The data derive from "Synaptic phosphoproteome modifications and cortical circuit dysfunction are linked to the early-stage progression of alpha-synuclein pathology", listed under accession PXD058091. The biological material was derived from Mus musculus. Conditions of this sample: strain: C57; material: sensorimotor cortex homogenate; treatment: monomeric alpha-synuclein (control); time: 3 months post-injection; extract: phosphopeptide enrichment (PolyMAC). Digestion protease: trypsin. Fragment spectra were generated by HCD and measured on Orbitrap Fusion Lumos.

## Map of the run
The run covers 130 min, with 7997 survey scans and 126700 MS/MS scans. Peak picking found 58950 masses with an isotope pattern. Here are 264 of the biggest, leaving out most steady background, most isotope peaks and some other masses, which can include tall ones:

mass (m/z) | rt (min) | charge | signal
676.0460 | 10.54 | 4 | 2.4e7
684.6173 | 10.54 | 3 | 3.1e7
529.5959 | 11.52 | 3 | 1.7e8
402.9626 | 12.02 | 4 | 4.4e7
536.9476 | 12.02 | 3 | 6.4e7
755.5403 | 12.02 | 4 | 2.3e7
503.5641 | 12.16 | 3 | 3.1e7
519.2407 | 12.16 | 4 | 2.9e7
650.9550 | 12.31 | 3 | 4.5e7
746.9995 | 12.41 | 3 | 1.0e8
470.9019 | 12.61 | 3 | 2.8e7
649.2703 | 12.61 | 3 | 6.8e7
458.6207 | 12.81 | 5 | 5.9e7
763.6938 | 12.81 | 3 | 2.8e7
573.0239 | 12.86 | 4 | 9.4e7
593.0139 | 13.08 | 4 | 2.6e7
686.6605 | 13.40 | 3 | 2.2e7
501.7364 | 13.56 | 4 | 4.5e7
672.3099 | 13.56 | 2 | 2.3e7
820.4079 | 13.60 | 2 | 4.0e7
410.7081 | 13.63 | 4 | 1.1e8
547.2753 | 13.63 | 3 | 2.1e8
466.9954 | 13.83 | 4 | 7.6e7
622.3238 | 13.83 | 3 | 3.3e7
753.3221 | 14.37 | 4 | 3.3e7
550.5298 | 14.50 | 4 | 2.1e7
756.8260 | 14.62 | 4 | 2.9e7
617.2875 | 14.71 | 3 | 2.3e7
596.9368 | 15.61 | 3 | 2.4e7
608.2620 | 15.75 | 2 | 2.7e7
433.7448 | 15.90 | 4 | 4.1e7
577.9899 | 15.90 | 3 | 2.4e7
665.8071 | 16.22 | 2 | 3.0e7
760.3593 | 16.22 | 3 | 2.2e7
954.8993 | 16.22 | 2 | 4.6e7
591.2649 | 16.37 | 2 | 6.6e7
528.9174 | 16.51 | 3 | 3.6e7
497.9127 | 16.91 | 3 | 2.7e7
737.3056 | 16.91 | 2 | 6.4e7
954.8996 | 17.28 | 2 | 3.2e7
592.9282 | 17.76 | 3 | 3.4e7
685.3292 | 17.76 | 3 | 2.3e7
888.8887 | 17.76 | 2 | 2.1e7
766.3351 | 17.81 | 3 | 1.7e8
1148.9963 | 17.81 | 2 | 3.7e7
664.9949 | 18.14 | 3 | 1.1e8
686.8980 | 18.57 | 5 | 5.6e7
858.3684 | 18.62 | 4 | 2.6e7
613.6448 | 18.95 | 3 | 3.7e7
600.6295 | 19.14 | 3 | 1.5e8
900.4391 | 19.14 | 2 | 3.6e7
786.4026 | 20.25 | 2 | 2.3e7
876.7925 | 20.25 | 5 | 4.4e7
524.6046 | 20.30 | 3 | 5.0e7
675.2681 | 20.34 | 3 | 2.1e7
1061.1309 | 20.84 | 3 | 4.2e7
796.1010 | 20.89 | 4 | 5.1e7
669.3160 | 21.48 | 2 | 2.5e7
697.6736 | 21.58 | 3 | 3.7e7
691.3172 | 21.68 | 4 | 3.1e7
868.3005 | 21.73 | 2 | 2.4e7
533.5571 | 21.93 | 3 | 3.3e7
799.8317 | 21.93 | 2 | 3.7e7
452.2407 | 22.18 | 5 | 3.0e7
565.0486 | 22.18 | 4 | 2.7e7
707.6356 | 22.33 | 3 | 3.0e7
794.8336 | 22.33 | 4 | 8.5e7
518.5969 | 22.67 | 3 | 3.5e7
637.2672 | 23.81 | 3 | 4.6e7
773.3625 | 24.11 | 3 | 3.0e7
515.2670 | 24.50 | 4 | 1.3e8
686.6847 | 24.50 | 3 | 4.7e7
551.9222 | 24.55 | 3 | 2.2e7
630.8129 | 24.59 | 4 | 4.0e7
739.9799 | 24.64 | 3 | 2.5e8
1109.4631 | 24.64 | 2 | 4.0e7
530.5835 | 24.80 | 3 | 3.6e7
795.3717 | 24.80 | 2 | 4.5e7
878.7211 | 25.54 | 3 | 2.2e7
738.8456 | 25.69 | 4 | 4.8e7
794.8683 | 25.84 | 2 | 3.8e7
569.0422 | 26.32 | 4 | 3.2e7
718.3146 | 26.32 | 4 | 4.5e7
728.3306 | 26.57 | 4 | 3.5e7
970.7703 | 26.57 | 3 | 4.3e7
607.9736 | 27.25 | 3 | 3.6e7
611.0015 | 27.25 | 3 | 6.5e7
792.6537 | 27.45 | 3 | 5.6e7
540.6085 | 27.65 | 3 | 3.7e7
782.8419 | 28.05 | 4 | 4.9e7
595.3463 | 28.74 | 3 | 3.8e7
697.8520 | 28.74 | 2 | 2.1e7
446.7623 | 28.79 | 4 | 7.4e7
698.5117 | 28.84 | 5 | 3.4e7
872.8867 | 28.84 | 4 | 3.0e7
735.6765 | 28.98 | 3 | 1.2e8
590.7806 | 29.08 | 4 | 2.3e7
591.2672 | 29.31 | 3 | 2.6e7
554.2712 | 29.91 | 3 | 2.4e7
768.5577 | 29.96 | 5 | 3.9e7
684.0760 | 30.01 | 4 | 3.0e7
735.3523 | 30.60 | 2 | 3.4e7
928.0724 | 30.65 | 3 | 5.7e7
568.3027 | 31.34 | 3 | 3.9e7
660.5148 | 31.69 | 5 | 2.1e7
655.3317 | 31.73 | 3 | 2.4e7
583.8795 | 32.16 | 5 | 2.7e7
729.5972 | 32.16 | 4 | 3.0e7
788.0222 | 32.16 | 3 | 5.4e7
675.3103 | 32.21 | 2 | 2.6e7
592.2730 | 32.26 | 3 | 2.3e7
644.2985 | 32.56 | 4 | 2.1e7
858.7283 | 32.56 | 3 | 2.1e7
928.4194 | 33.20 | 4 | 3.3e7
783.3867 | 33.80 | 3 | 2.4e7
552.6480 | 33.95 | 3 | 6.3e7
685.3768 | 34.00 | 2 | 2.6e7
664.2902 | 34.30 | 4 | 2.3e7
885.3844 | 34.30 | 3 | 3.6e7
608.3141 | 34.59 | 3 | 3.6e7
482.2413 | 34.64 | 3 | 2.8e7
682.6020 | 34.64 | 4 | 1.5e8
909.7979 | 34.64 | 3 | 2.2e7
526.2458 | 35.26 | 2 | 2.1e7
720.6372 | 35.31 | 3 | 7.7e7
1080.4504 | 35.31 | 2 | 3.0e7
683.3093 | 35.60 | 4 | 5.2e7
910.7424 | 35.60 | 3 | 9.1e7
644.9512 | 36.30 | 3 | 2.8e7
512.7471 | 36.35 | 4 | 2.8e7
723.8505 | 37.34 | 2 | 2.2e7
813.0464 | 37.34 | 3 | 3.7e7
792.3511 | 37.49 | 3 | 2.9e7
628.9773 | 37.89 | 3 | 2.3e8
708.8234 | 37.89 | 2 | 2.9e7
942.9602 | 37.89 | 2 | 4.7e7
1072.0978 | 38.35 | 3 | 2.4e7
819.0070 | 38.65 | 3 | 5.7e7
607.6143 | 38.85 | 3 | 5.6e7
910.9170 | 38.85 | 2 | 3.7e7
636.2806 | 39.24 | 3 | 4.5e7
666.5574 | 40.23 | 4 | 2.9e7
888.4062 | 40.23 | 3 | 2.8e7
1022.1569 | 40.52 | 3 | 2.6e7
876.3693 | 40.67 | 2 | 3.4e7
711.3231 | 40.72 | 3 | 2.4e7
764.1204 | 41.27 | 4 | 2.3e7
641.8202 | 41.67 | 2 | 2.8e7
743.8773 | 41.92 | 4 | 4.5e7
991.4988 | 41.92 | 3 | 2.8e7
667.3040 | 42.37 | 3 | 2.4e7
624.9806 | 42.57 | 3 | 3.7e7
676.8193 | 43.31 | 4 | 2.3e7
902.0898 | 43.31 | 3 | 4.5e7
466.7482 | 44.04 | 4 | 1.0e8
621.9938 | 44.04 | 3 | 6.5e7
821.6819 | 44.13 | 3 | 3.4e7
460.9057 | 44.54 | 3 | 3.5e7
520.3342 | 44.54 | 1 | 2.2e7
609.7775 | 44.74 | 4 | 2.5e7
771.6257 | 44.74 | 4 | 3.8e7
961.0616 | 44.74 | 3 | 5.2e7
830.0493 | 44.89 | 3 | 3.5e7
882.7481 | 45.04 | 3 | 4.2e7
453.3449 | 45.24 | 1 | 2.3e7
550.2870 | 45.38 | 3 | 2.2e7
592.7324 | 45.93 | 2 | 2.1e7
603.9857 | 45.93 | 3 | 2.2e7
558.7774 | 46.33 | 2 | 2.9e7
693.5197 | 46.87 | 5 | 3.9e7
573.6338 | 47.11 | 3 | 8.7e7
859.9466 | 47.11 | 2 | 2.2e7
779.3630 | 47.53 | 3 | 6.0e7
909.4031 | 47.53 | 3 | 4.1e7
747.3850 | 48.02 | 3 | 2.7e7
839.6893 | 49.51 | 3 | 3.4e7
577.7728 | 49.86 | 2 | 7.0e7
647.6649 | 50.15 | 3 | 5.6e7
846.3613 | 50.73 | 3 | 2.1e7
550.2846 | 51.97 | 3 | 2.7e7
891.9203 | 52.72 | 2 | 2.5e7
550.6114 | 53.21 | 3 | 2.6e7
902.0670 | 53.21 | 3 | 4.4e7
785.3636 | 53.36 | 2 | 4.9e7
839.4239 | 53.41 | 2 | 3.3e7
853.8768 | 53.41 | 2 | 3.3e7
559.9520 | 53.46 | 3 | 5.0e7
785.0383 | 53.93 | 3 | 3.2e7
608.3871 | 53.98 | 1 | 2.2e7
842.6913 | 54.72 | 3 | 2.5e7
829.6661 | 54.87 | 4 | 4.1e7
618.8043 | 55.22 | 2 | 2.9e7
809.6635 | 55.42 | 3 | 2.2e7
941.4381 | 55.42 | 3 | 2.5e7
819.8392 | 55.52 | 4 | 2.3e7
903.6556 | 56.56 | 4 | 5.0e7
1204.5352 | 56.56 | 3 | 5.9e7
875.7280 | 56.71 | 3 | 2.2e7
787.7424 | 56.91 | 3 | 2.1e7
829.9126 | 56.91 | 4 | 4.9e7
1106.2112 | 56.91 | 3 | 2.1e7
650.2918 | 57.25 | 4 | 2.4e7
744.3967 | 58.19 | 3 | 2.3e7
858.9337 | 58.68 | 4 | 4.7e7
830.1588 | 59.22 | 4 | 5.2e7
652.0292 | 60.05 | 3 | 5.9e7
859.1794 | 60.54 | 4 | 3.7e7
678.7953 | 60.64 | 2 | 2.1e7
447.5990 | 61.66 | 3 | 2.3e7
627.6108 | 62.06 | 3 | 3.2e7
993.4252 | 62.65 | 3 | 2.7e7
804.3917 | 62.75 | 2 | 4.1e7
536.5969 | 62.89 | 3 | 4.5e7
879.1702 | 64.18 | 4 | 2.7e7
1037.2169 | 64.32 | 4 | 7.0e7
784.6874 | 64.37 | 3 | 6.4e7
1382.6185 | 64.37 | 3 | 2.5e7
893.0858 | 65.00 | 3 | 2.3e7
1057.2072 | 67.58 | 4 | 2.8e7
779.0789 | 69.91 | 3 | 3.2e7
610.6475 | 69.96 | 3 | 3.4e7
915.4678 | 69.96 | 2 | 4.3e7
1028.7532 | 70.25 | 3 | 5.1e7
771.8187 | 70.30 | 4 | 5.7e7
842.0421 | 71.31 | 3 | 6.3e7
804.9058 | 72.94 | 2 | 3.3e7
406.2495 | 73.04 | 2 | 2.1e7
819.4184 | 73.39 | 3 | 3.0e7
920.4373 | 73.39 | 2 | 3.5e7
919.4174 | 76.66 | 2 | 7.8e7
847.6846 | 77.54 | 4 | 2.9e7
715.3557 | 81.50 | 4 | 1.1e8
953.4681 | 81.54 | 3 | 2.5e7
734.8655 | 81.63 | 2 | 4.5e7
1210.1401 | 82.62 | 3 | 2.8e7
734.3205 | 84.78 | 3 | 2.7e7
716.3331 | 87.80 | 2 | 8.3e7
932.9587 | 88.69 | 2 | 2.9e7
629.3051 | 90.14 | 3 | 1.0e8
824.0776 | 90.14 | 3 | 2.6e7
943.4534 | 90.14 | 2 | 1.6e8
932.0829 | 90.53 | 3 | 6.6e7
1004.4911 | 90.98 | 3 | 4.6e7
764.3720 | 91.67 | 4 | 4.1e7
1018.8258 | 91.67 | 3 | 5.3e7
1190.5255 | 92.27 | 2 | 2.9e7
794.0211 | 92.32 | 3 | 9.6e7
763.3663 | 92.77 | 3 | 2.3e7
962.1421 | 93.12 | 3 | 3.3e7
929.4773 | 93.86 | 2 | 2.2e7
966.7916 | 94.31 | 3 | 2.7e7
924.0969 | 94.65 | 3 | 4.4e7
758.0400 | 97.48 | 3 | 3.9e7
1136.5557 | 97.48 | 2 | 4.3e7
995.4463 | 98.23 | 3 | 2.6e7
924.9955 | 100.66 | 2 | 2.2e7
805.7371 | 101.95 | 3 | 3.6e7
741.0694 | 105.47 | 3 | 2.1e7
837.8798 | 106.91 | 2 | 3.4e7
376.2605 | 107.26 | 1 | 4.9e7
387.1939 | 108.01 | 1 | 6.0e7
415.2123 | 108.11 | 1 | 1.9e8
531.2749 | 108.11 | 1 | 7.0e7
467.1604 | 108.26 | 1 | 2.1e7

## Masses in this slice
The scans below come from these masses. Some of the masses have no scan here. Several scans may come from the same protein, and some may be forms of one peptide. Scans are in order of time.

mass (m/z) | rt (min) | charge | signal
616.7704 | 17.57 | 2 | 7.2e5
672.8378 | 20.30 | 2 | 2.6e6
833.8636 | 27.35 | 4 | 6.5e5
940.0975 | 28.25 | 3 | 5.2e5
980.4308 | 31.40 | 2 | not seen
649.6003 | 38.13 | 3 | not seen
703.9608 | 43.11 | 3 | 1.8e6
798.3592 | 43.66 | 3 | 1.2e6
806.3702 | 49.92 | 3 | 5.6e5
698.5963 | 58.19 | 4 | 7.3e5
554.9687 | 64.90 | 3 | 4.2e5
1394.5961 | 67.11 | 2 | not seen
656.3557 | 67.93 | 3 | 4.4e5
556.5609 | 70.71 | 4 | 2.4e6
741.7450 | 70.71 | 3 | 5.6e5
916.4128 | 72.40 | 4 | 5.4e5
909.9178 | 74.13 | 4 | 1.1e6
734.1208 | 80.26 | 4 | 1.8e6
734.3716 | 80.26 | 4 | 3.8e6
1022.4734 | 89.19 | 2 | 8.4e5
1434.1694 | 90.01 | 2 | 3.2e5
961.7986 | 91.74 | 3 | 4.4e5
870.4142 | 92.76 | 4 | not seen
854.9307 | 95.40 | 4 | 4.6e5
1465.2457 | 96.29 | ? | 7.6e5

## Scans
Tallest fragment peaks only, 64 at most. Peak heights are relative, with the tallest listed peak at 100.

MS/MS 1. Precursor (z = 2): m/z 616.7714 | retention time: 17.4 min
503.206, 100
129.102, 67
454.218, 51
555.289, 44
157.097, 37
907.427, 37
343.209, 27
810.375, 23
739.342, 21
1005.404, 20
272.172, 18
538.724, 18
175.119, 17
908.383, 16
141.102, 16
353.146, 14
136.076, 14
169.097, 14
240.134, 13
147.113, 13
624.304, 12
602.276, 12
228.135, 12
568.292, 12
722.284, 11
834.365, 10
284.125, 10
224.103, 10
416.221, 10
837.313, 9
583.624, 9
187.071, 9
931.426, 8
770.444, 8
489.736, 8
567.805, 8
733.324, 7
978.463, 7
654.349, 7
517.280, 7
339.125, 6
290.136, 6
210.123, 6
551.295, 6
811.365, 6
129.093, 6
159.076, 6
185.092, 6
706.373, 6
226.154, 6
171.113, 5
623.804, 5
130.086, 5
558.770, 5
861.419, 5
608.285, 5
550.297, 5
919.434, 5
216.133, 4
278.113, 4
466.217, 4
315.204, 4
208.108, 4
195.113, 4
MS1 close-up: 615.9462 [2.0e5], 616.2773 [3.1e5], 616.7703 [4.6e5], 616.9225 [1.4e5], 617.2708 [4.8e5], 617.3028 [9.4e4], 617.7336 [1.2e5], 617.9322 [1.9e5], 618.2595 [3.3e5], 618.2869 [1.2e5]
Proposed peptide: GVAPADS(+79.97)PDAPR
Confidence: 99%
Ion assignments:
  503.206 y9++
  129.102 a2
  454.218 y9-H3PO4++
  555.289 y5
  157.097 b2
  907.427 y9-H3PO4
  343.209 y3
  810.375 y8-H3PO4
  739.342 y7-H3PO4
  1005.404 y9
  272.172 y2
  538.724 y10++
  175.119 y1
  141.102 int. AP-CO
  169.097 int. AP
  240.134 int. APA
  624.304 y6-H3PO4
  228.135 b3
  722.284 y6
  284.125 int. PAD
  837.313 y7
  187.071 int. AD
  489.736 y10-H3PO4++
  978.463 y10-H3PO4
  210.123 b3-H2O
  159.076 int. AD-CO
  171.113 int. VA

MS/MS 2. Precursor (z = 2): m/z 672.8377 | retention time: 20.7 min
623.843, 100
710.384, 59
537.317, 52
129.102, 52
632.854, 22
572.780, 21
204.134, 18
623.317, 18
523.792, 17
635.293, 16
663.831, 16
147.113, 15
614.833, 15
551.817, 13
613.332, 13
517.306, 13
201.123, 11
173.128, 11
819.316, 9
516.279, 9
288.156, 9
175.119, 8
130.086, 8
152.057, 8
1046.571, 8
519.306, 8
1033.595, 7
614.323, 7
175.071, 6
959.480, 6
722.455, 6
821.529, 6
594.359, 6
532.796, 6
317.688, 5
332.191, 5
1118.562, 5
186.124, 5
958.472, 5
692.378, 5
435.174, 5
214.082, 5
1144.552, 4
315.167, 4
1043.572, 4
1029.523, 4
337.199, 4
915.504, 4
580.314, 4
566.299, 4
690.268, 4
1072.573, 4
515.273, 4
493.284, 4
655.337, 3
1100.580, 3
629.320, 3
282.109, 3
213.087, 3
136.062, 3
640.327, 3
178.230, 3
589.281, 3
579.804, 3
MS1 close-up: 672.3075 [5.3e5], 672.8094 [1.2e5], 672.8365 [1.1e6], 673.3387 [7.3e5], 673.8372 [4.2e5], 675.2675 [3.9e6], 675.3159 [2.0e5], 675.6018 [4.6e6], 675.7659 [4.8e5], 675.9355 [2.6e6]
Proposed peptide: SGS(+79.97)PDVKGPPPVK
Confidence: 85%
Competing matches: anything else (prob. 15%)
Ion assignments:
  623.843 precursor-H3PO4++
  129.102 y1-H2O
  663.831 precursor-H2O++
  147.113 y1
  551.817 y11-H3PO4++
  517.306 y10++
  130.086 y1-NH3
  1033.595 y10
  722.455 y7
  821.529 y8
  594.359 y6
  214.082 b3-H3PO4
  1100.580 b12-H3PO4
  629.320 y12++

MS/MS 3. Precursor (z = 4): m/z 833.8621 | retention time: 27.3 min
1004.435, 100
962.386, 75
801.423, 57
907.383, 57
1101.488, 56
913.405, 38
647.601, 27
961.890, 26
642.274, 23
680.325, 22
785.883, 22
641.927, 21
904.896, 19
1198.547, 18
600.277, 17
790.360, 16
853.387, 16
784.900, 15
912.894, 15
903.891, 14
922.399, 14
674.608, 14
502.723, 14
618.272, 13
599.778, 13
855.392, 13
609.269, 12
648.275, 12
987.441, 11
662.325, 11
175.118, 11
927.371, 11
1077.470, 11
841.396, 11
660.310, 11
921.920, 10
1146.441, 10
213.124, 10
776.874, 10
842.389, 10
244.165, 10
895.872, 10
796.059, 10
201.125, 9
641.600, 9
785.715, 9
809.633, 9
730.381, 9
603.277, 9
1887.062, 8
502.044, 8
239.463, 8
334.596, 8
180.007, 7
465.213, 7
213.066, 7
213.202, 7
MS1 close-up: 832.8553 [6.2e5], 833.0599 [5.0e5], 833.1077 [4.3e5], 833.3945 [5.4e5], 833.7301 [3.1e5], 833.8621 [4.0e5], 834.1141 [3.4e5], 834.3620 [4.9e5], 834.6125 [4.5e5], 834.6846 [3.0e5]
Proposed peptide: QQS(+79.97)QPTKESS(+79.97)PPREEAPPPPPPTEDSC(+57.02)AK
Confidence: 20%
Competing matches: QQSQPTKES(+79.97)S(+79.97)PPREEAPPPPPPTEDSC(+57.02)AK (prob. 20%); QQSQPT(+79.97)KESS(+79.97)PPREEAPPPPPPTEDSC(+57.02)AK (prob. 10%); anything else (prob. 50%)
Ion assignments, taking the likeliest candidate:
  1004.435 y9
  962.386 b16-NH3++
  907.383 y8
  1101.488 y10
  647.601 b16+++
  961.890 b16-H2O++
  1198.547 y11
  600.277 y11++ 13C
  502.723 y9++
  599.778 y11++
  201.125 y2-NH3
  465.213 y4

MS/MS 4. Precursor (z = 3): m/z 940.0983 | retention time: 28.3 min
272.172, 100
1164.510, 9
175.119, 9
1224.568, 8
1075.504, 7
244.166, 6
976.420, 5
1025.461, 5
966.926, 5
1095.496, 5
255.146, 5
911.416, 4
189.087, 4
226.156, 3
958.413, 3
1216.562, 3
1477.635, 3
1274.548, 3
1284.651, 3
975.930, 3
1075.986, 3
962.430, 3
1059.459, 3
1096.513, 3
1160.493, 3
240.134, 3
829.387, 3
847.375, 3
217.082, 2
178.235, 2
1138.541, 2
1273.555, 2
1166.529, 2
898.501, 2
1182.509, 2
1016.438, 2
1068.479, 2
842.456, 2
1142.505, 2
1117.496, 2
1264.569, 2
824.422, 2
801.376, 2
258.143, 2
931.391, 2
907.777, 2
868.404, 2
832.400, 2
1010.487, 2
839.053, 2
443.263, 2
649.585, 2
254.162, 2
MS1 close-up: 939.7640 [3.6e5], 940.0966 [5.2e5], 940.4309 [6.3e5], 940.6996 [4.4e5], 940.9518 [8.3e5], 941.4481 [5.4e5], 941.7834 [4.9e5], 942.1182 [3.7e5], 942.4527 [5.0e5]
Proposed peptide: SESGTNPREHSPS(+79.97)ESEKEVVIADPR via the M+1 peak
Confidence: 35%
Competing matches: SESGTNPREHSPSES(+79.97)EKEVVIADPR via the M+1 peak (prob. 30%); SESGTNPREHS(+79.97)PSESEKEVVIADPR via the M+1 peak (prob. 20%)
Ion assignments, taking the likeliest candidate:
  272.172 y2
  1164.510 b11-H2O
  175.119 y1
  1224.568 b23-H3PO4++
  1025.461 b19-H3PO4++
  255.146 y2-NH3
  189.087 a2
  958.413 b9
  1477.635 b14-H3PO4
  975.930 b18-H3PO4++
  240.134 int. EK-H2O
  829.387 b8
  217.082 b2
  1273.555 b23++
  898.501 y8
  1182.509 b11
  258.143 int. EK
  254.162 y2-H2O

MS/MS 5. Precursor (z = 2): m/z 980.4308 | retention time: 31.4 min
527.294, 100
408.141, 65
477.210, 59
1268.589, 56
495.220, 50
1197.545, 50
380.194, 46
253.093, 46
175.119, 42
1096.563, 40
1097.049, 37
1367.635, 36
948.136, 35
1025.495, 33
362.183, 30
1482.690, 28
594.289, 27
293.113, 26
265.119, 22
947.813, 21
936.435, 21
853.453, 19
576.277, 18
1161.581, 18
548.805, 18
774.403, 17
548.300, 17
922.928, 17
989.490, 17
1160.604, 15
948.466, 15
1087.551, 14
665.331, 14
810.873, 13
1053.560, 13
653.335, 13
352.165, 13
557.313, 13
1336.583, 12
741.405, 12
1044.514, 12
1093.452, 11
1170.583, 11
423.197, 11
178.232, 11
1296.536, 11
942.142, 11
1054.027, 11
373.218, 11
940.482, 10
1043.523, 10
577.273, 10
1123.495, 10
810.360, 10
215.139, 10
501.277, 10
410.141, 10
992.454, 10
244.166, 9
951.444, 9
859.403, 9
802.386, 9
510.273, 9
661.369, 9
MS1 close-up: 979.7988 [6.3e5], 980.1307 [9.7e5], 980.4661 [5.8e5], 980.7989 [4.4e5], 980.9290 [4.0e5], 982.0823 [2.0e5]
Proposed peptide: EIHDVAGDGDSLGS(+79.97)PGPTR
Confidence: 95%
Ion assignments:
  527.294 y5
  477.210 b4-H2O
  1268.589 y14-H3PO4
  495.220 b4
  1197.545 y13-H3PO4
  380.194 b3
  253.093 int. HD
  175.119 y1
  1025.495 y11-H3PO4
  362.183 b3-H2O
  1482.690 y16-H3PO4
  594.289 b5
  853.453 y9-H3PO4
  576.277 b5-H2O
  665.331 b6
  653.335 y7-H3PO4
  423.197 int. HDVA
  373.218 y3
  1123.495 y11
  215.139 a2
  951.444 y9
  510.273 y5-NH3

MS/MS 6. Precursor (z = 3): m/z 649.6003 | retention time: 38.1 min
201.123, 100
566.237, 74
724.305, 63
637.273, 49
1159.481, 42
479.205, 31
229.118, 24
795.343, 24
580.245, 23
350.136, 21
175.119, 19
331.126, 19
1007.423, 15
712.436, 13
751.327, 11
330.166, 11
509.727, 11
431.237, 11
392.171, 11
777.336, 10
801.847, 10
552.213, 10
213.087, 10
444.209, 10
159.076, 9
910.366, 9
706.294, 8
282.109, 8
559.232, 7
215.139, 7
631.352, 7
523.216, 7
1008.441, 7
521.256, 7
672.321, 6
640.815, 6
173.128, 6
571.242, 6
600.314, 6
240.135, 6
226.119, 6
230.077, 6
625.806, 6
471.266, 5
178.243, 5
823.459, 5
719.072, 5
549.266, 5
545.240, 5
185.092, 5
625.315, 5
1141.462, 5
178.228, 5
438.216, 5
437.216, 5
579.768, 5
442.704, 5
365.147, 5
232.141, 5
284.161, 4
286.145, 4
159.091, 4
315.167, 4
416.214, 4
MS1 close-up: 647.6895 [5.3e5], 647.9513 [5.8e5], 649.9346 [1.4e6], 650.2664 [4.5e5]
Proposed peptide: DLTGGDLTS(+79.97)PDASASSC(+57.02)GR
Confidence: 85%
Competing matches: DLTGGDLT(+79.97)SPDASASSC(+57.02)GR (prob. 15%)
Ion assignments, taking the likeliest candidate:
  201.123 a2
  566.237 y5
  724.305 y7
  637.273 y6
  479.205 y4
  229.118 b2
  795.343 y8
  175.119 y1
  331.126 int. TGGD
  1007.423 y10
  330.166 b3
  392.171 y3
  777.336 y8-H2O
  213.087 int. PD
  444.209 b5
  159.076 int. TG
  910.366 y9
  706.294 y7-H2O
  559.232 b6
  215.139 int. LT
  672.321 b7
  230.077 int. GGD
  185.092 int. PD-CO
  232.141 y2
  416.214 a5

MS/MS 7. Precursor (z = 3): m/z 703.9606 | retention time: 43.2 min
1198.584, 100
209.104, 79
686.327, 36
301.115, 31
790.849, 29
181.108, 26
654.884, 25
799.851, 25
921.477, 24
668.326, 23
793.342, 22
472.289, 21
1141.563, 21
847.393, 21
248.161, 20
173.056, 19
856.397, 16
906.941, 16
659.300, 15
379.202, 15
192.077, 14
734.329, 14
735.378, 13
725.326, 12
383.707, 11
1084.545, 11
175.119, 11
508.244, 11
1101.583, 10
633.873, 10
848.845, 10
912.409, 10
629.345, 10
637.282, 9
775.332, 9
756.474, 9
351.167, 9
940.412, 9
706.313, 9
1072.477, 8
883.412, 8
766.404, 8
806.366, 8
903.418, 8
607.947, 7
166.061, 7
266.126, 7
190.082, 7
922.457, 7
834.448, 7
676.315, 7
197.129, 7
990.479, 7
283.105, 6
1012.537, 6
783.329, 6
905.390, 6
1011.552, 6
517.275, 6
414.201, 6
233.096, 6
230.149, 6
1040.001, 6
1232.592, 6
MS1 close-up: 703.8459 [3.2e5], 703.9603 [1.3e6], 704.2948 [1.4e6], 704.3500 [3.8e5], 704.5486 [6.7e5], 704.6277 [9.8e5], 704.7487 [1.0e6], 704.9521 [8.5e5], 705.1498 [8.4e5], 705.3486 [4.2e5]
Proposed peptide: GDQLMNRQEFSS(+79.97)EEMTK
Confidence: 70%
Competing matches: GDQLMNRQEFS(+79.97)SEEMTK (prob. 25%)
Ion assignments, taking the likeliest candidate:
  301.115 b3
  799.851 y13-H3PO4++
  793.342 y7-H3PO4
  248.161 y2
  173.056 b2
  856.397 y14-H3PO4++
  379.202 y3
  734.329 y12-H3PO4++
  508.244 y4
  848.845 y13++
  637.282 y5
  940.412 y8-H3PO4
  706.313 y6-H3PO4
  1072.477 b9
  283.105 b3-H2O
  783.329 y12++
  905.390 y14++
  414.201 b4
  230.149 y2-H2O

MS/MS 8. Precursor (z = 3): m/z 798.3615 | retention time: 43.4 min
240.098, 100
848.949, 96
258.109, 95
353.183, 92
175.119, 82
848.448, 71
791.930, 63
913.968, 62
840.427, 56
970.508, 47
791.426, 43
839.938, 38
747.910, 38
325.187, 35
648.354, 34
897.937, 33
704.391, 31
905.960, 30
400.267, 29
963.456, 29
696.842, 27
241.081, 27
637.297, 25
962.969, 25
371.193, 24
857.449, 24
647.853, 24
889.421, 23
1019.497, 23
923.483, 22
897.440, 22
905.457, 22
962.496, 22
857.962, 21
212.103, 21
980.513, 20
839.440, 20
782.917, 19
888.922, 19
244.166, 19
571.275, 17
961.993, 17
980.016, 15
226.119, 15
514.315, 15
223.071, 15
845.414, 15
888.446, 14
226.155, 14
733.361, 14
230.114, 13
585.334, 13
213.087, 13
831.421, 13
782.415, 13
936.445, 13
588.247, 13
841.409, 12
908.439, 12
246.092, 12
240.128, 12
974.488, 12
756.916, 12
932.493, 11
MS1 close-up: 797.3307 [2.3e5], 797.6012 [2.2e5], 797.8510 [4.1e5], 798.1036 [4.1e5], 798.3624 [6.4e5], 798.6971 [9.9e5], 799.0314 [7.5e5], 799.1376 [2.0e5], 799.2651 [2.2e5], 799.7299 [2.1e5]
Proposed peptide: EQLMNS(+79.97)S(+79.97)LGSGTASLRSNPKR
Confidence: 60%
Competing matches: EQLMNS(+79.97)SLGS(+79.97)GTASLRSNPKR (prob. 5%); anything else (prob. 35%)
Ion assignments, taking the likeliest candidate:
  240.098 b2-H2O
  258.109 b2
  353.183 b3-H2O
  175.119 y1
  897.937 y17-H3PO4++ 13C
  400.267 y3
  241.081 b2-NH3
  371.193 b3
  1019.497 y19-H3PO4++
  897.440 y17-H3PO4++
  514.315 y4
  230.114 a2
  756.916 y15-H3PO4++

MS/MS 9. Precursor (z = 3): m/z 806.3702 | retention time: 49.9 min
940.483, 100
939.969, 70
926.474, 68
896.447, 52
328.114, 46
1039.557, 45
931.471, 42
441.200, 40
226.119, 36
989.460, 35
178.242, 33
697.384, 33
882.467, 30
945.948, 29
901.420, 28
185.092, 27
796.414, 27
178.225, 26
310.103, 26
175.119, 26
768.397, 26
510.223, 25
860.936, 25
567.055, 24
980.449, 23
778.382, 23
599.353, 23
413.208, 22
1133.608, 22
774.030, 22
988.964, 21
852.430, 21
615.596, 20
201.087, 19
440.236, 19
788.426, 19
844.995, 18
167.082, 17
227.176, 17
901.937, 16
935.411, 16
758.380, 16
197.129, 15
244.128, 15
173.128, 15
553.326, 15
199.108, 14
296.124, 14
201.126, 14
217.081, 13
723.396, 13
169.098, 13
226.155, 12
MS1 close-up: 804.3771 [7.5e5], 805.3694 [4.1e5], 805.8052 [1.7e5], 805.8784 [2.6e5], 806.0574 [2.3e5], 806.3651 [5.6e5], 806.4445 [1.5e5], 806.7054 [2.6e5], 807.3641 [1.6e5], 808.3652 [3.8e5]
Proposed peptide: (-17.03)-QSELSAEES(+79.97)PEKLGTSQLHQR
Confidence: 99%
Ion assignments:
  939.969 y17-H3PO4++
  926.474 y8
  896.447 y16-H3PO4++
  328.114 b3
  1039.557 y9
  441.200 b4
  989.460 y17++ 13C
  697.384 y12++
  901.420 y15-NH3++
  796.414 y14-H3PO4++
  310.103 b3-H2O
  175.119 y1
  768.397 y6
  510.223 b5-H2O
  860.936 y15-H3PO4++
  980.449 b18-H2O++
  988.964 y17++
  852.430 y7-NH3
  201.087 int. AE
  440.236 y3
  173.128 int. LS-CO
  553.326 y4
  201.126 int. LS
  217.081 int. SE

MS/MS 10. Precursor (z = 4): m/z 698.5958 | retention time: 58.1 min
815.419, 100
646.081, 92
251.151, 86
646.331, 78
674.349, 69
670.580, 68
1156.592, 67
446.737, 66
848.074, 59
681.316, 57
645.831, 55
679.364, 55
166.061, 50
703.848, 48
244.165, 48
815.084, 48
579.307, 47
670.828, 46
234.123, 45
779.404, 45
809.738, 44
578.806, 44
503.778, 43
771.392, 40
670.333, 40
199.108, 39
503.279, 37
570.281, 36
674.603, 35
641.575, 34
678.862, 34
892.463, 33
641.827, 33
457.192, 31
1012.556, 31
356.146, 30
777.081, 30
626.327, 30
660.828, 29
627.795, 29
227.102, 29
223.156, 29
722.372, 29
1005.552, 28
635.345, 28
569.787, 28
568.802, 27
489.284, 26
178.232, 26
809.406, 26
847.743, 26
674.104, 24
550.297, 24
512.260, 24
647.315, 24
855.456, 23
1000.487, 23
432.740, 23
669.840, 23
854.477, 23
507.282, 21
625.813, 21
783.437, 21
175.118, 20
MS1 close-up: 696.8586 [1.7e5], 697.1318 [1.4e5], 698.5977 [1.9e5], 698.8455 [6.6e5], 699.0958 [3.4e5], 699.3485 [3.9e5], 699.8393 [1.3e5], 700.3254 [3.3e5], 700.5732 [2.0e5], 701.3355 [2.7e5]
Proposed peptide: IHDLREQLMNSSLGSGTASLRS(+79.97)NPK
Confidence: 60%
Competing matches: IHDLREQLMNSSLGSGTAS(+79.97)LRSNPK (prob. 30%)
Ion assignments, taking the likeliest candidate:
  251.151 b2
  674.349 precursor-H3PO4++++ 13C
  1156.592 y12-H3PO4
  446.737 b7++
  848.074 y23+++ 13C
  681.316 y5
  679.364 y14-H3PO4++ 13C
  703.848 b12-H2O++
  244.165 y2
  579.307 y12-H3PO4++ 13C
  779.404 y16-H3PO4++
  809.738 y22+++ 13C
  578.806 y12-H3PO4++
  503.778 b8++ 13C
  503.279 b8++
  674.603 precursor-H3PO4++++ 13C2
  678.862 y14-H3PO4++
  892.463 b7
  1012.556 y10-H3PO4
  660.828 b11-NH3++
  627.795 y12++
  223.156 a2
  722.372 y15-H3PO4++
  1005.552 b8
  635.345 y13-H3PO4++
  568.802 b9++
  809.406 y22+++
  847.743 y23+++
  674.104 precursor-H3PO4++++
  550.297 y11-H3PO4++
  854.477 y8-H3PO4
  625.813 b10++
  783.437 y7-H3PO4

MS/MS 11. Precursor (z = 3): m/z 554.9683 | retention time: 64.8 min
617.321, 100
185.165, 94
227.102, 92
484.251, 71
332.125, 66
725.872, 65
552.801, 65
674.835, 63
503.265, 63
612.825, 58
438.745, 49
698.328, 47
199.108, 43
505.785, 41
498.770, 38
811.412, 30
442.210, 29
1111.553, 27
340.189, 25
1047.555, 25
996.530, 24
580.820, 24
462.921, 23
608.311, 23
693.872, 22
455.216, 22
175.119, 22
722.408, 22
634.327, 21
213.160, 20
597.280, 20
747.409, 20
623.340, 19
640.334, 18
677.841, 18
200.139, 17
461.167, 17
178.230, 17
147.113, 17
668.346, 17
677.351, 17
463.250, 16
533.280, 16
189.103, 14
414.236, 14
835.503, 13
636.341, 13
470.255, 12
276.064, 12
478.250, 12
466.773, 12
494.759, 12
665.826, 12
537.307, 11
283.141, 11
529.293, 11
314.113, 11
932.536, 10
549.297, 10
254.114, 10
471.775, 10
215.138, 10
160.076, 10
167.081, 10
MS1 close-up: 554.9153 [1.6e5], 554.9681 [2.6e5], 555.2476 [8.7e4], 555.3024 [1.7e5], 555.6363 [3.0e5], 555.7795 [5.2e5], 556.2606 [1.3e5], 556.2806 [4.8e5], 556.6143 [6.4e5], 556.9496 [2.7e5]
Proposed peptide: VIPELN(+0.98)GKLTGM(+15.99)AFR
Confidence: 99%
Ion assignments:
  185.165 a2
  484.251 y13+++
  725.872 y13++
  612.825 y11++
  698.328 y6
  498.770 y9++
  811.412 y7
  1111.553 y10
  340.189 int. IPE
  1047.555 y10-CH4SO
  996.530 y9
  693.872 y13-CH4SO++
  455.216 int. PELN(+0.98)
  175.119 y1
  634.327 y6-CH4SO
  213.160 b2
  597.280 y5
  640.334 int. PELN(+0.98)GK
  668.346 y12-H2O++
  677.351 y12++
  533.280 y5-CH4SO
  414.236 int. LN(+0.98)GK
  470.255 y8++
  466.773 y9-CH4SO++
  932.536 y9-CH4SO
  549.297 precursor-NH3+++

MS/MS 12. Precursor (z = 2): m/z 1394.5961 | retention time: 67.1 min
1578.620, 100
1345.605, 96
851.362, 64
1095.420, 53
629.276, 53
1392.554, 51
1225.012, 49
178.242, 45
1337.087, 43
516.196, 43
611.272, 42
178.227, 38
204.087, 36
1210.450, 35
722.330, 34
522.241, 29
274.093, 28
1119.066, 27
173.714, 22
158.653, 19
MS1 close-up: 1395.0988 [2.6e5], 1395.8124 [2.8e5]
Proposed peptide: KLPSESDLLEGEVT(+79.97)DEDEEAEMSR
Confidence: 90%
Ion assignments:
  1578.620 y14-H3PO4
  1345.605 precursor-H3PO4++
  851.362 y7
  1095.420 y9
  629.276 int. PSESDL
  1392.554 y12-H3PO4
  1225.012 y22-H3PO4++
  516.196 int. PSESD
  1210.450 y10
  522.241 y4

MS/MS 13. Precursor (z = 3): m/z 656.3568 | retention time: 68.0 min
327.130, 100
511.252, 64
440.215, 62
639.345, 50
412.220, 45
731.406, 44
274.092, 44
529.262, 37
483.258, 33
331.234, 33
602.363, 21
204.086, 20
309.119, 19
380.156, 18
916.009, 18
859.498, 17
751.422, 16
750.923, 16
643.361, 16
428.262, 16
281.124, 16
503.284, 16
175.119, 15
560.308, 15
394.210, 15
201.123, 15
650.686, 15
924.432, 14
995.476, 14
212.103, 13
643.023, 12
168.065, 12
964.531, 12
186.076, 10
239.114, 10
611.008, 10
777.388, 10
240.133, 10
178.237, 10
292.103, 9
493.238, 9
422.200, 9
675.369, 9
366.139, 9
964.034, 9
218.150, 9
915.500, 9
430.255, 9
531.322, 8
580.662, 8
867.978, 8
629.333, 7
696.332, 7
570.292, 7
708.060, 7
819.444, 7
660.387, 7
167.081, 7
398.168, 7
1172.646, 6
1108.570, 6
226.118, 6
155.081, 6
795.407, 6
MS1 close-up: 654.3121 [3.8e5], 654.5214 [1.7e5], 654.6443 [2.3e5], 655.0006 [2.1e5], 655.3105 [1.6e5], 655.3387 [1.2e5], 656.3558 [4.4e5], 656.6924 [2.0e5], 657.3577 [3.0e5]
Proposed peptide: EVTHSAAVEALKEAGSIVR
Confidence: 99%
Ion assignments:
  731.406 y7
  602.363 y6
  859.498 y8
  751.422 y15++ 13C
  750.923 y15++
  175.119 y1
  201.123 a2
  650.686 precursor-NH3+++
  924.432 b9
  995.476 b10
  777.388 b8-H2O
  430.255 y8++
  531.322 y5
  696.332 b7
  819.444 y16++
  1172.646 y11
  1108.570 b11
  795.407 b8

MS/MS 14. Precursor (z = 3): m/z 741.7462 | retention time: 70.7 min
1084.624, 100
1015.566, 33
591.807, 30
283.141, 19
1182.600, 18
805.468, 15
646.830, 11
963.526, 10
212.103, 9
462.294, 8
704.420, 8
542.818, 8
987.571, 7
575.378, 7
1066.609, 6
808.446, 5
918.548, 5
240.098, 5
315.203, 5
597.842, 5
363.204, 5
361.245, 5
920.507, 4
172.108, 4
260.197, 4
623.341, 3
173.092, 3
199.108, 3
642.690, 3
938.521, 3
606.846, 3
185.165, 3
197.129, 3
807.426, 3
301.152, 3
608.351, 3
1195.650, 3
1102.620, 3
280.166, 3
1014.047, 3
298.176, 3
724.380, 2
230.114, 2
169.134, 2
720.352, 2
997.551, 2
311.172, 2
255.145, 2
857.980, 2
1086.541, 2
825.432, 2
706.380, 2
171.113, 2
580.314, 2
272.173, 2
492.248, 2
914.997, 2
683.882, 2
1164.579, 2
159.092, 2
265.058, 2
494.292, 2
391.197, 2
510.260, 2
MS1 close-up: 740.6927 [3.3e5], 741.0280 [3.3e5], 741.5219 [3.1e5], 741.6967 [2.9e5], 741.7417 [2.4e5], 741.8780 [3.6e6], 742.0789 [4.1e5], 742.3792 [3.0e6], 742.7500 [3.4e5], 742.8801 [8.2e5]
Proposed peptide: VPTPNVSVVDLTC(+57.02)RLEKPAK
Confidence: 90%
Ion assignments:
  963.526 y17++
  808.446 y14++
  315.203 y3
  642.690 y17+++
  197.129 b2
  280.166 b3-H2O
  1014.047 y18++
  298.176 b3
  169.134 a2
  857.980 y15++
  492.248 b5-NH3
  914.997 y16++

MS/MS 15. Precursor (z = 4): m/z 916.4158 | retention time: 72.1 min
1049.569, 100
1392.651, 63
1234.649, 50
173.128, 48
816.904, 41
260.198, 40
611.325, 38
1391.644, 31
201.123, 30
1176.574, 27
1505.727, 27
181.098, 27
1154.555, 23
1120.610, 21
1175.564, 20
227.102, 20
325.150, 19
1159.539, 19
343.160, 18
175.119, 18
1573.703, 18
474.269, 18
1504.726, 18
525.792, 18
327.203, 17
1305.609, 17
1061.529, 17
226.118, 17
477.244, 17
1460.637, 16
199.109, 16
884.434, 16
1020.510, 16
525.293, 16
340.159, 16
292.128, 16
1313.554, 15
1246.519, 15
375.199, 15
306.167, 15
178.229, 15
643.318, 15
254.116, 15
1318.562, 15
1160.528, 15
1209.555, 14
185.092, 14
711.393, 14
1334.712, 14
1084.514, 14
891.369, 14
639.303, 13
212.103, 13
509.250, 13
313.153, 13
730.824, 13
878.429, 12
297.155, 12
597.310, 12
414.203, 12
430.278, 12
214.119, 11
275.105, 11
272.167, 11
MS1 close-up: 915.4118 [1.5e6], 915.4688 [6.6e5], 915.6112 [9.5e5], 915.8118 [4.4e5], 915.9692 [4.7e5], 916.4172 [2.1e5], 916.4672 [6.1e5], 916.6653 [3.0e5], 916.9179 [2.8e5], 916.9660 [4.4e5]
Proposed peptide: YQDEDT(+79.97)PPLEHS(+79.97)PAHLPNQVNAPELVHVAER
Confidence: 90%
Ion assignments:
  1049.569 y9
  1234.649 y11
  611.325 y5
  1120.610 y10
  175.119 y1
  474.269 y4
  525.792 y9++ 13C
  477.244 int. PLEH
  525.293 y9++
  340.159 int. PNQ
  292.128 b2
  375.199 y3
  306.167 y5++
  275.105 b2-NH3

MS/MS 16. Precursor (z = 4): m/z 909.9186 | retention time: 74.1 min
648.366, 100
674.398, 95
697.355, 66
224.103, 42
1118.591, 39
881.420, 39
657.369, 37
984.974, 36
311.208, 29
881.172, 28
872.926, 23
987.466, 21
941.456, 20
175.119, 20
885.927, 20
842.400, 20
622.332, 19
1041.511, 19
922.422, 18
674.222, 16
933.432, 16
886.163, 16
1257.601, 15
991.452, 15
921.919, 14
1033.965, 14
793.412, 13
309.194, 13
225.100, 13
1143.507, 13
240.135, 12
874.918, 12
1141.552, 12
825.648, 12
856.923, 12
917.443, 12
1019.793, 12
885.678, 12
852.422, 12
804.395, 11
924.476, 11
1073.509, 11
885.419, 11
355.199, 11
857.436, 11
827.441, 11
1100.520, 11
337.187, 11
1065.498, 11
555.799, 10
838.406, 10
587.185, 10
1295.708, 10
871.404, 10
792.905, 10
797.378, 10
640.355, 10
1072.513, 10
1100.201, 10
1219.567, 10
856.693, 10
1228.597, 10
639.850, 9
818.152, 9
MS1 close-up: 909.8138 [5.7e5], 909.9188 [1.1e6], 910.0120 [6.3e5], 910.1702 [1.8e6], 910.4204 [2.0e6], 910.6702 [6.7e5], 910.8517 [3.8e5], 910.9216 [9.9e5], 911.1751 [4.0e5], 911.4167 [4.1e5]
Proposed peptide: ATS(+79.97)LKSSEAAGSSSLISHC(+57.02)SSDPADRLS(+79.97)PFLAAR
Confidence: 30%
Competing matches: AT(+79.97)SLKSSEAAGSSSLISHC(+57.02)SSDPADRLS(+79.97)PFLAAR (prob. 25%); ATSLKSS(+79.97)EAAGSSSLISHC(+57.02)SSDPADRLS(+79.97)PFLAAR (prob. 20%); ATSLKS(+79.97)SEAAGSSSLISHC(+57.02)SSDPADRLS(+79.97)PFLAAR (prob. 15%); anything else (prob. 10%)
Ion assignments, taking the likeliest candidate:
  648.366 y12-H3PO4++
  674.398 y6
  697.355 y12++
  657.369 b7-H3PO4
  984.974 y18-H3PO4++
  872.926 y16-H3PO4++
  941.456 y17-H3PO4++
  175.119 y1
  885.927 precursor-H3PO4++++ 13C2
  1041.511 y19-H3PO4++
  922.422 y16++ 13C
  921.919 y16++
  1033.965 y18++
  793.412 y15-H3PO4++ 13C
  225.100 int. SH
  885.678 precursor-H3PO4++++ 13C
  1073.509 b22-H3PO4++
  885.419 precursor-H3PO4++++
  355.199 b4-H3PO4
  857.436 b9-H3PO4
  555.799 y9++
  792.905 y15-H3PO4++
  1228.597 y23-H3PO4++

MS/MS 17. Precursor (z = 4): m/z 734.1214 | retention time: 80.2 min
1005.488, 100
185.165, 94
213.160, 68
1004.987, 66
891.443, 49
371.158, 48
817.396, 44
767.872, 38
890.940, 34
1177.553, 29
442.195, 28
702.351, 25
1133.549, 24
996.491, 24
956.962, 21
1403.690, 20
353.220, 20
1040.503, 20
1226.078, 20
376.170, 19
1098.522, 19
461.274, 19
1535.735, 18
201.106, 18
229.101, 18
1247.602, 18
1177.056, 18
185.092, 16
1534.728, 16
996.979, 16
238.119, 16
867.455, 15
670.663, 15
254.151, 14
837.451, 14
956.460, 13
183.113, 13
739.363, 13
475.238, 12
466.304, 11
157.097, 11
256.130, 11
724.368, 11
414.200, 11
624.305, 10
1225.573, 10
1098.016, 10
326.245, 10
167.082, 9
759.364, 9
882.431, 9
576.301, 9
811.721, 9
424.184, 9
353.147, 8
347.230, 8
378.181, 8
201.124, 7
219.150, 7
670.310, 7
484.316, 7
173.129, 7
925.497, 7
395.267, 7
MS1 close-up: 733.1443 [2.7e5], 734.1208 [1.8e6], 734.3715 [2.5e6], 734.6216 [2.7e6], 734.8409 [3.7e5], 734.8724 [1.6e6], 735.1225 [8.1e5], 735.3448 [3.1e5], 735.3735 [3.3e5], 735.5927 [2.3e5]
Proposed peptide: VIISAPSADAPMFVMGVNHEKYDNSLK
Confidence: 99%
Ion assignments:
  1005.488 y17++ 13C
  185.165 a2
  213.160 b2
  1004.987 y17++
  891.443 y15++ 13C
  371.158 int. PSAD
  817.396 y14++
  767.872 y13++
  890.940 y15++
  1177.553 y21++ 13C
  442.195 int. PSADA
  702.351 y12++
  1133.549 y9
  996.491 y8
  956.962 y16++ 13C
  1403.690 y12
  1040.503 y18++
  1226.078 y22++ 13C
  376.170 int. PMF
  1098.522 y19++ 13C
  461.274 y4
  1535.735 y13 13C
  201.106 int. PM-CO
  229.101 int. PM
  1247.602 y10
  1177.056 y21++
  185.092 int. PS
  1534.728 y13
  238.119 int. SAP-H2O
  867.455 y7
  956.460 y16++
  183.113 int. IS-H2O
  739.363 y6
  475.238 int. PMFV
  466.304 b5-H2O
  157.097 int. GV
  256.130 int. SAP
  624.305 y10++
  1225.573 y22++
  1098.016 y19++
  326.245 b3
  167.082 int. PS-H2O
  759.364 y13-NH3++
  882.431 y15-NH3++
  576.301 y5
  347.230 y3
  201.124 int. IS
  484.316 b5
  173.129 int. IS-CO
  925.497 b10
  395.267 b4-H2O

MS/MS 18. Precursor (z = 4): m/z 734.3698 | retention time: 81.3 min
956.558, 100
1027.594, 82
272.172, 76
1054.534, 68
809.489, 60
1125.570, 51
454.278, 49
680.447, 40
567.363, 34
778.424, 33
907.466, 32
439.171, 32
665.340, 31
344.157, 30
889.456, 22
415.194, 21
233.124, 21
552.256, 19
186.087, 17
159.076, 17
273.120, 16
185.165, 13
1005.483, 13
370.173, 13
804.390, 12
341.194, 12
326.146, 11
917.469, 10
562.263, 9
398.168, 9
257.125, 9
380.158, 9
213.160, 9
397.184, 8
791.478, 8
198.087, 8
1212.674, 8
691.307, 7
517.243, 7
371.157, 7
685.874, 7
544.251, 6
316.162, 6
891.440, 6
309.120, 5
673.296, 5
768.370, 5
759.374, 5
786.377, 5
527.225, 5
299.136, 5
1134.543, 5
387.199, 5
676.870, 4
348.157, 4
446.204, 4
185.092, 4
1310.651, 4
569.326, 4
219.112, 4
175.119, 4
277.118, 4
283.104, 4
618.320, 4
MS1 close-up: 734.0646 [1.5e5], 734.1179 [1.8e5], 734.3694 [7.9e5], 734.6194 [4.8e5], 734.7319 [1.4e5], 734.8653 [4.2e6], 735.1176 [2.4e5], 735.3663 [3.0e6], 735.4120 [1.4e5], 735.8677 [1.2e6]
Proposed peptide: none found

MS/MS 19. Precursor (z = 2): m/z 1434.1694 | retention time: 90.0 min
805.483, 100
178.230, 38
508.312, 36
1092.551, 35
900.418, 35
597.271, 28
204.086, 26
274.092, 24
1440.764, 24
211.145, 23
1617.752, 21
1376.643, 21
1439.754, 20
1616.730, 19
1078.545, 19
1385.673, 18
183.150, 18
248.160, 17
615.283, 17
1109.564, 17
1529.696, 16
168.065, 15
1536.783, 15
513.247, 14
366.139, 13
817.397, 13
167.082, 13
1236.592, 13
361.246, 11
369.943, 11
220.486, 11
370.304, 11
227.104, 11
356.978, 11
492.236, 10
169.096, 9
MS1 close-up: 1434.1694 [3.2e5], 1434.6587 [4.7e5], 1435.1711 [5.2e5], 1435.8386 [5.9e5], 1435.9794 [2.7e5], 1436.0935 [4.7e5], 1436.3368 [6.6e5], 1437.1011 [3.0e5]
Proposed peptide: GNS(+79.97)GLGFSIAGGTDNPHIGDDPSIFITK
Confidence: 45%
Competing matches: GNSGLGFS(+79.97)IAGGTDNPHIGDDPSIFITK (prob. 30%); GNSGLGFSIAGGT(+79.97)DNPHIGDDPSIFITK (prob. 15%)
Ion assignments, taking the likeliest candidate:
  805.483 y7
  508.312 y4
  1092.551 y10
  1440.764 y13 13C
  1439.754 y13
  248.160 y2
  615.283 b7-H3PO4
  1536.783 y14-NH3
  361.246 y3

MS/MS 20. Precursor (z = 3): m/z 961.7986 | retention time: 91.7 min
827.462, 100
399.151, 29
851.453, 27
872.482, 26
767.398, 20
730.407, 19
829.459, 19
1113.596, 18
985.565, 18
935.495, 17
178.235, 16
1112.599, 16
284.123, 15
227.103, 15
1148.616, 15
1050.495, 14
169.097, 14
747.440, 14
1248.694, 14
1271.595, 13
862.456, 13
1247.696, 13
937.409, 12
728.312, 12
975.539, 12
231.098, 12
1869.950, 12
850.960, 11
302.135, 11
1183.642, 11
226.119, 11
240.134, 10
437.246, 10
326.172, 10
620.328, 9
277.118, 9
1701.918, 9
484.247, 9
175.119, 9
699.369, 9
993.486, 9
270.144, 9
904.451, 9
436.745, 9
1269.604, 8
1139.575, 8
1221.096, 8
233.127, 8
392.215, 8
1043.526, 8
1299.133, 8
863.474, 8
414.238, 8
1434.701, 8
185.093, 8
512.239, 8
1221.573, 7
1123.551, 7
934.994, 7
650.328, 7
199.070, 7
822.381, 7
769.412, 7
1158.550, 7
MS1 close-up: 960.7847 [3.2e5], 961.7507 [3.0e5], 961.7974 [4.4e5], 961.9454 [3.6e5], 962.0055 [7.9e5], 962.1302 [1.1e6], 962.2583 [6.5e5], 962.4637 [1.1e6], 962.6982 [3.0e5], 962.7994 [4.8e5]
Proposed peptide: TEAVS(+79.97)PTVSQLSAVFENSEPPGALTSGK
Confidence: 50%
Competing matches: TEAVSPTVSQLS(+79.97)AVFENSEPPGALTSGK (prob. 20%); TEAVSPTVSQLSAVFENS(+79.97)EPPGALTSGK (prob. 5%); TEAVSPT(+79.97)VSQLSAVFENSEPPGALTSGK (prob. 5%); anything else (prob. 20%)
Ion assignments, taking the likeliest candidate:
  827.462 y9
  767.398 b8-H3PO4
  730.407 y8
  284.123 b3-H2O
  231.098 b2
  302.135 b3
  226.119 int. PGA
  1269.604 y13-NH3
  1139.575 y12-H2O
  392.215 y4
  1043.526 y11
  414.238 y9++
Further peaks fit a co-eluting peptide: KGSITSVQAIYVPADDLTDPAPATTFAHLDATTVLSR, 4+, precursor 961.50. Ions: y1 175.119, y7 747.440, b9 872.482, b10 985.565, y10 1112.599, y11 1183.642, b12 1247.696

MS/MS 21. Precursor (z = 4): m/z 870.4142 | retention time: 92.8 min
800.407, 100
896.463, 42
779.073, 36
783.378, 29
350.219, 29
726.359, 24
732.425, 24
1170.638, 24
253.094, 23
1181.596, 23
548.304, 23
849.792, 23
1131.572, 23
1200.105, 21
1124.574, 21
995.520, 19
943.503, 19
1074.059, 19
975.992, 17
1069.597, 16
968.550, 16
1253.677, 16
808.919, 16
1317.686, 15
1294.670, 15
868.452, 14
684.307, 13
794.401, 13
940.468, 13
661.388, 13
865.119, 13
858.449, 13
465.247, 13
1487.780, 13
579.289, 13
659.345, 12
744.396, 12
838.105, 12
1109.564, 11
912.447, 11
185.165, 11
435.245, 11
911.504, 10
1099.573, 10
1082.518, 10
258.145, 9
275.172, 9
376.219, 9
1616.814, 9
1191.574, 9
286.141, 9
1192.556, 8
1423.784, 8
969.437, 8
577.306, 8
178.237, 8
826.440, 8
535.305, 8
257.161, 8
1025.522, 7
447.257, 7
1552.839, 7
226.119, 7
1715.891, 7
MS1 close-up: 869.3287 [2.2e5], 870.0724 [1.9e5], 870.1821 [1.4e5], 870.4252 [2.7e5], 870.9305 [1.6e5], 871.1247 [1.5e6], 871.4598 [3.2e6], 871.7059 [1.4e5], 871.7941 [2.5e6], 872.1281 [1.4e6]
Proposed peptide: VIHDNFGIVEGLM(+15.99)TM(+15.99)VHAITATQETVNGPS(+79.97)GK
Confidence: 40%
Competing matches: VIHDNFGIVEGLM(+15.99)TM(+15.99)VHAITATQET(+79.97)VNGPSGK (prob. 20%); VIHDNFGIVEGLM(+15.99)TM(+15.99)VHAIT(+79.97)ATQETVNGPSGK (prob. 10%); VIHDNFGIVEGLM(+15.99)TM(+15.99)VHAITAT(+79.97)QETVNGPSGK (prob. 10%); anything else (prob. 20%)
Ion assignments, taking the likeliest candidate:
  896.463 b8
  783.378 b7
  350.219 b3
  726.359 b6
  1181.596 b11
  1124.574 b10
  1294.670 b12
  465.247 b4
  579.289 b5
  185.165 a2
  286.141 int. VEG

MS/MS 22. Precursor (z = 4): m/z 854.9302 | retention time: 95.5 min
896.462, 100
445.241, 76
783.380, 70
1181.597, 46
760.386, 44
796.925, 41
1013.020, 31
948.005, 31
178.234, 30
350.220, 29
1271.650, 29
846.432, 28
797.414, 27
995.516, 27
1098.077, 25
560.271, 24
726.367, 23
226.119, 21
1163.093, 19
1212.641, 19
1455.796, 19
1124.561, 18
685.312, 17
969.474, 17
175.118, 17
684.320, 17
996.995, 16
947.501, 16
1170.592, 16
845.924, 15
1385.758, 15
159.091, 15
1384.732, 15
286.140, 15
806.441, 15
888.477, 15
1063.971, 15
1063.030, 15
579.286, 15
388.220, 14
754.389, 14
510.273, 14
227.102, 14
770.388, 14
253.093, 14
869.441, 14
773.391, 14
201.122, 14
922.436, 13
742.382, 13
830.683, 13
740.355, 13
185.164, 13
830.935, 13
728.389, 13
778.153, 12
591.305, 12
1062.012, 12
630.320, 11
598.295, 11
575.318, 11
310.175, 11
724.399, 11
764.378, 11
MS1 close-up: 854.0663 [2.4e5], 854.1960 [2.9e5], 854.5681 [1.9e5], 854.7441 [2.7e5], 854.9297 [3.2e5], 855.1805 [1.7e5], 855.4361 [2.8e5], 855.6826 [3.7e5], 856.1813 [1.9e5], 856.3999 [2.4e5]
Proposed peptide: VIHDNFGIVEGLMTTVHAITAT(+79.97)QKTVDGPSGK
Confidence: 50%
Competing matches: VIHDNFGIVEGLMTTVHAIT(+79.97)ATQKTVDGPSGK (prob. 45%)
Ion assignments, taking the likeliest candidate:
  896.462 b8
  445.241 y5
  783.380 b7
  1181.597 b11
  760.386 y8
  796.925 y16-H3PO4++
  1013.020 y20-H3PO4++
  948.005 y19-H3PO4++ 13C
  350.220 b3
  1271.650 y13-H3PO4
  846.432 y16++ 13C
  995.516 b9
  1098.077 y22-H3PO4++
  560.271 y6
  726.367 b6
  1455.796 y15-H3PO4
  1124.561 b10
  685.312 y13++
  947.501 y19-H3PO4++
  1170.592 y12-H3PO4
  845.924 y16++
  1384.732 y14-H3PO4
  286.140 int. VEG
  888.477 y9
  579.286 b5
  388.220 y4
  253.093 int. HD
  201.122 int. TV
  742.382 y8-H2O
  185.164 a2
  728.389 y15-H3PO4++
  591.305 b11++
  1062.012 y20++

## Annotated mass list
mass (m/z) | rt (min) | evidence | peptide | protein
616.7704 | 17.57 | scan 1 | GVAPADS(+79.97)PDAPR | Ankib1
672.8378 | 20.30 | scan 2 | SGS(+79.97)PDVKGPPPVK | Satb2
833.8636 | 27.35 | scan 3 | QQS(+79.97)QPTKESS(+79.97)PPREEAPPPPPPTEDSC(+57.02)AK (only a guess) | Satb2, if the peptide is right
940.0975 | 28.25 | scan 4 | SESGTNPREHSPS(+79.97)ESEKEVVIADPR via the M+1 peak (site uncertain) | Nfx1
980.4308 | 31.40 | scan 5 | EIHDVAGDGDSLGS(+79.97)PGPTR | Cep170b
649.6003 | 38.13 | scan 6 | DLTGGDLTS(+79.97)PDASASSC(+57.02)GR (site uncertain) | Ppp1r9a
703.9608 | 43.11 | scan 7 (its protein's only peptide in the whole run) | GDQLMNRQEFSS(+79.97)EEMTK (site uncertain) | Vcam1 (rests on one peptide)
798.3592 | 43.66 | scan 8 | EQLMNS(+79.97)S(+79.97)LGSGTASLRSNPKR (uncertain) | Dlg4, if the peptide is right
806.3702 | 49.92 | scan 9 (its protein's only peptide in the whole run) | (-17.03)-QSELSAEES(+79.97)PEKLGTSQLHQR | Ccdc93 (rests on one peptide)
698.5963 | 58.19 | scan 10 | IHDLREQLMNSSLGSGTASLRS(+79.97)NPK (site uncertain) | Dlg4
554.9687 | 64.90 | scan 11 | VIPELN(+0.98)GKLTGM(+15.99)AFR | Gapdh
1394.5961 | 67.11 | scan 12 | KLPSESDLLEGEVT(+79.97)DEDEEAEMSR | Plcl1
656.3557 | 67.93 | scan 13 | EVTHSAAVEALKEAGSIVR | Dlg4
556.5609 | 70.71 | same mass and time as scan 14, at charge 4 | VPTPNVSVVDLTC(+57.02)RLEKPAK | Gapdh
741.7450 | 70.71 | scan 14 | VPTPNVSVVDLTC(+57.02)RLEKPAK | Gapdh
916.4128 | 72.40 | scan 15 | YQDEDT(+79.97)PPLEHS(+79.97)PAHLPNQVNAPELVHVAER | a variant or close relative of Dlg4
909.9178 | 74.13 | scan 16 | ATS(+79.97)LKSSEAAGSSSLISHC(+57.02)SSDPADRLS(+79.97)PFLAAR (site uncertain) | Tbc1d24
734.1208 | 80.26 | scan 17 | VIISAPSADAPMFVMGVNHEKYDNSLK | Gapdh
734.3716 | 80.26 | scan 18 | unknown | -
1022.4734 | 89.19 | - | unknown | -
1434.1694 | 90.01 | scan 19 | GNS(+79.97)GLGFSIAGGTDNPHIGDDPSIFITK (site uncertain) | Dlg4
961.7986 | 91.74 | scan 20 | TEAVS(+79.97)PTVSQLSAVFENSEPPGALTSGK (site uncertain) | Ppp1r9a
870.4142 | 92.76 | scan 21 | VIHDNFGIVEGLM(+15.99)TM(+15.99)VHAITATQETVNGPS(+79.97)GK (site uncertain) | a variant or close relative of Gapdh
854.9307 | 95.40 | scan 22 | VIHDNFGIVEGLMTTVHAITAT(+79.97)QKTVDGPSGK (site uncertain) | Gapdh
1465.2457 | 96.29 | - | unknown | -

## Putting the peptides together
- Scans 6 and 20: 2 peptides of Neurabin-1 (Ppp1r9a, Q7TN74). These scans cover residues 195-222 and 364-382 of its 1095 residues.
- Scans 10, 13, 15 and 19: 4 peptides of Disks large homolog 4 (Dlg4, Q62108) or of its close relatives. Scan 8 may belong here too.
- Scans 11, 14, 17, 21 and 22: 5 peptides of Glyceraldehyde-3-phosphate dehydrogenase (Gapdh, P16858) or of its close relatives.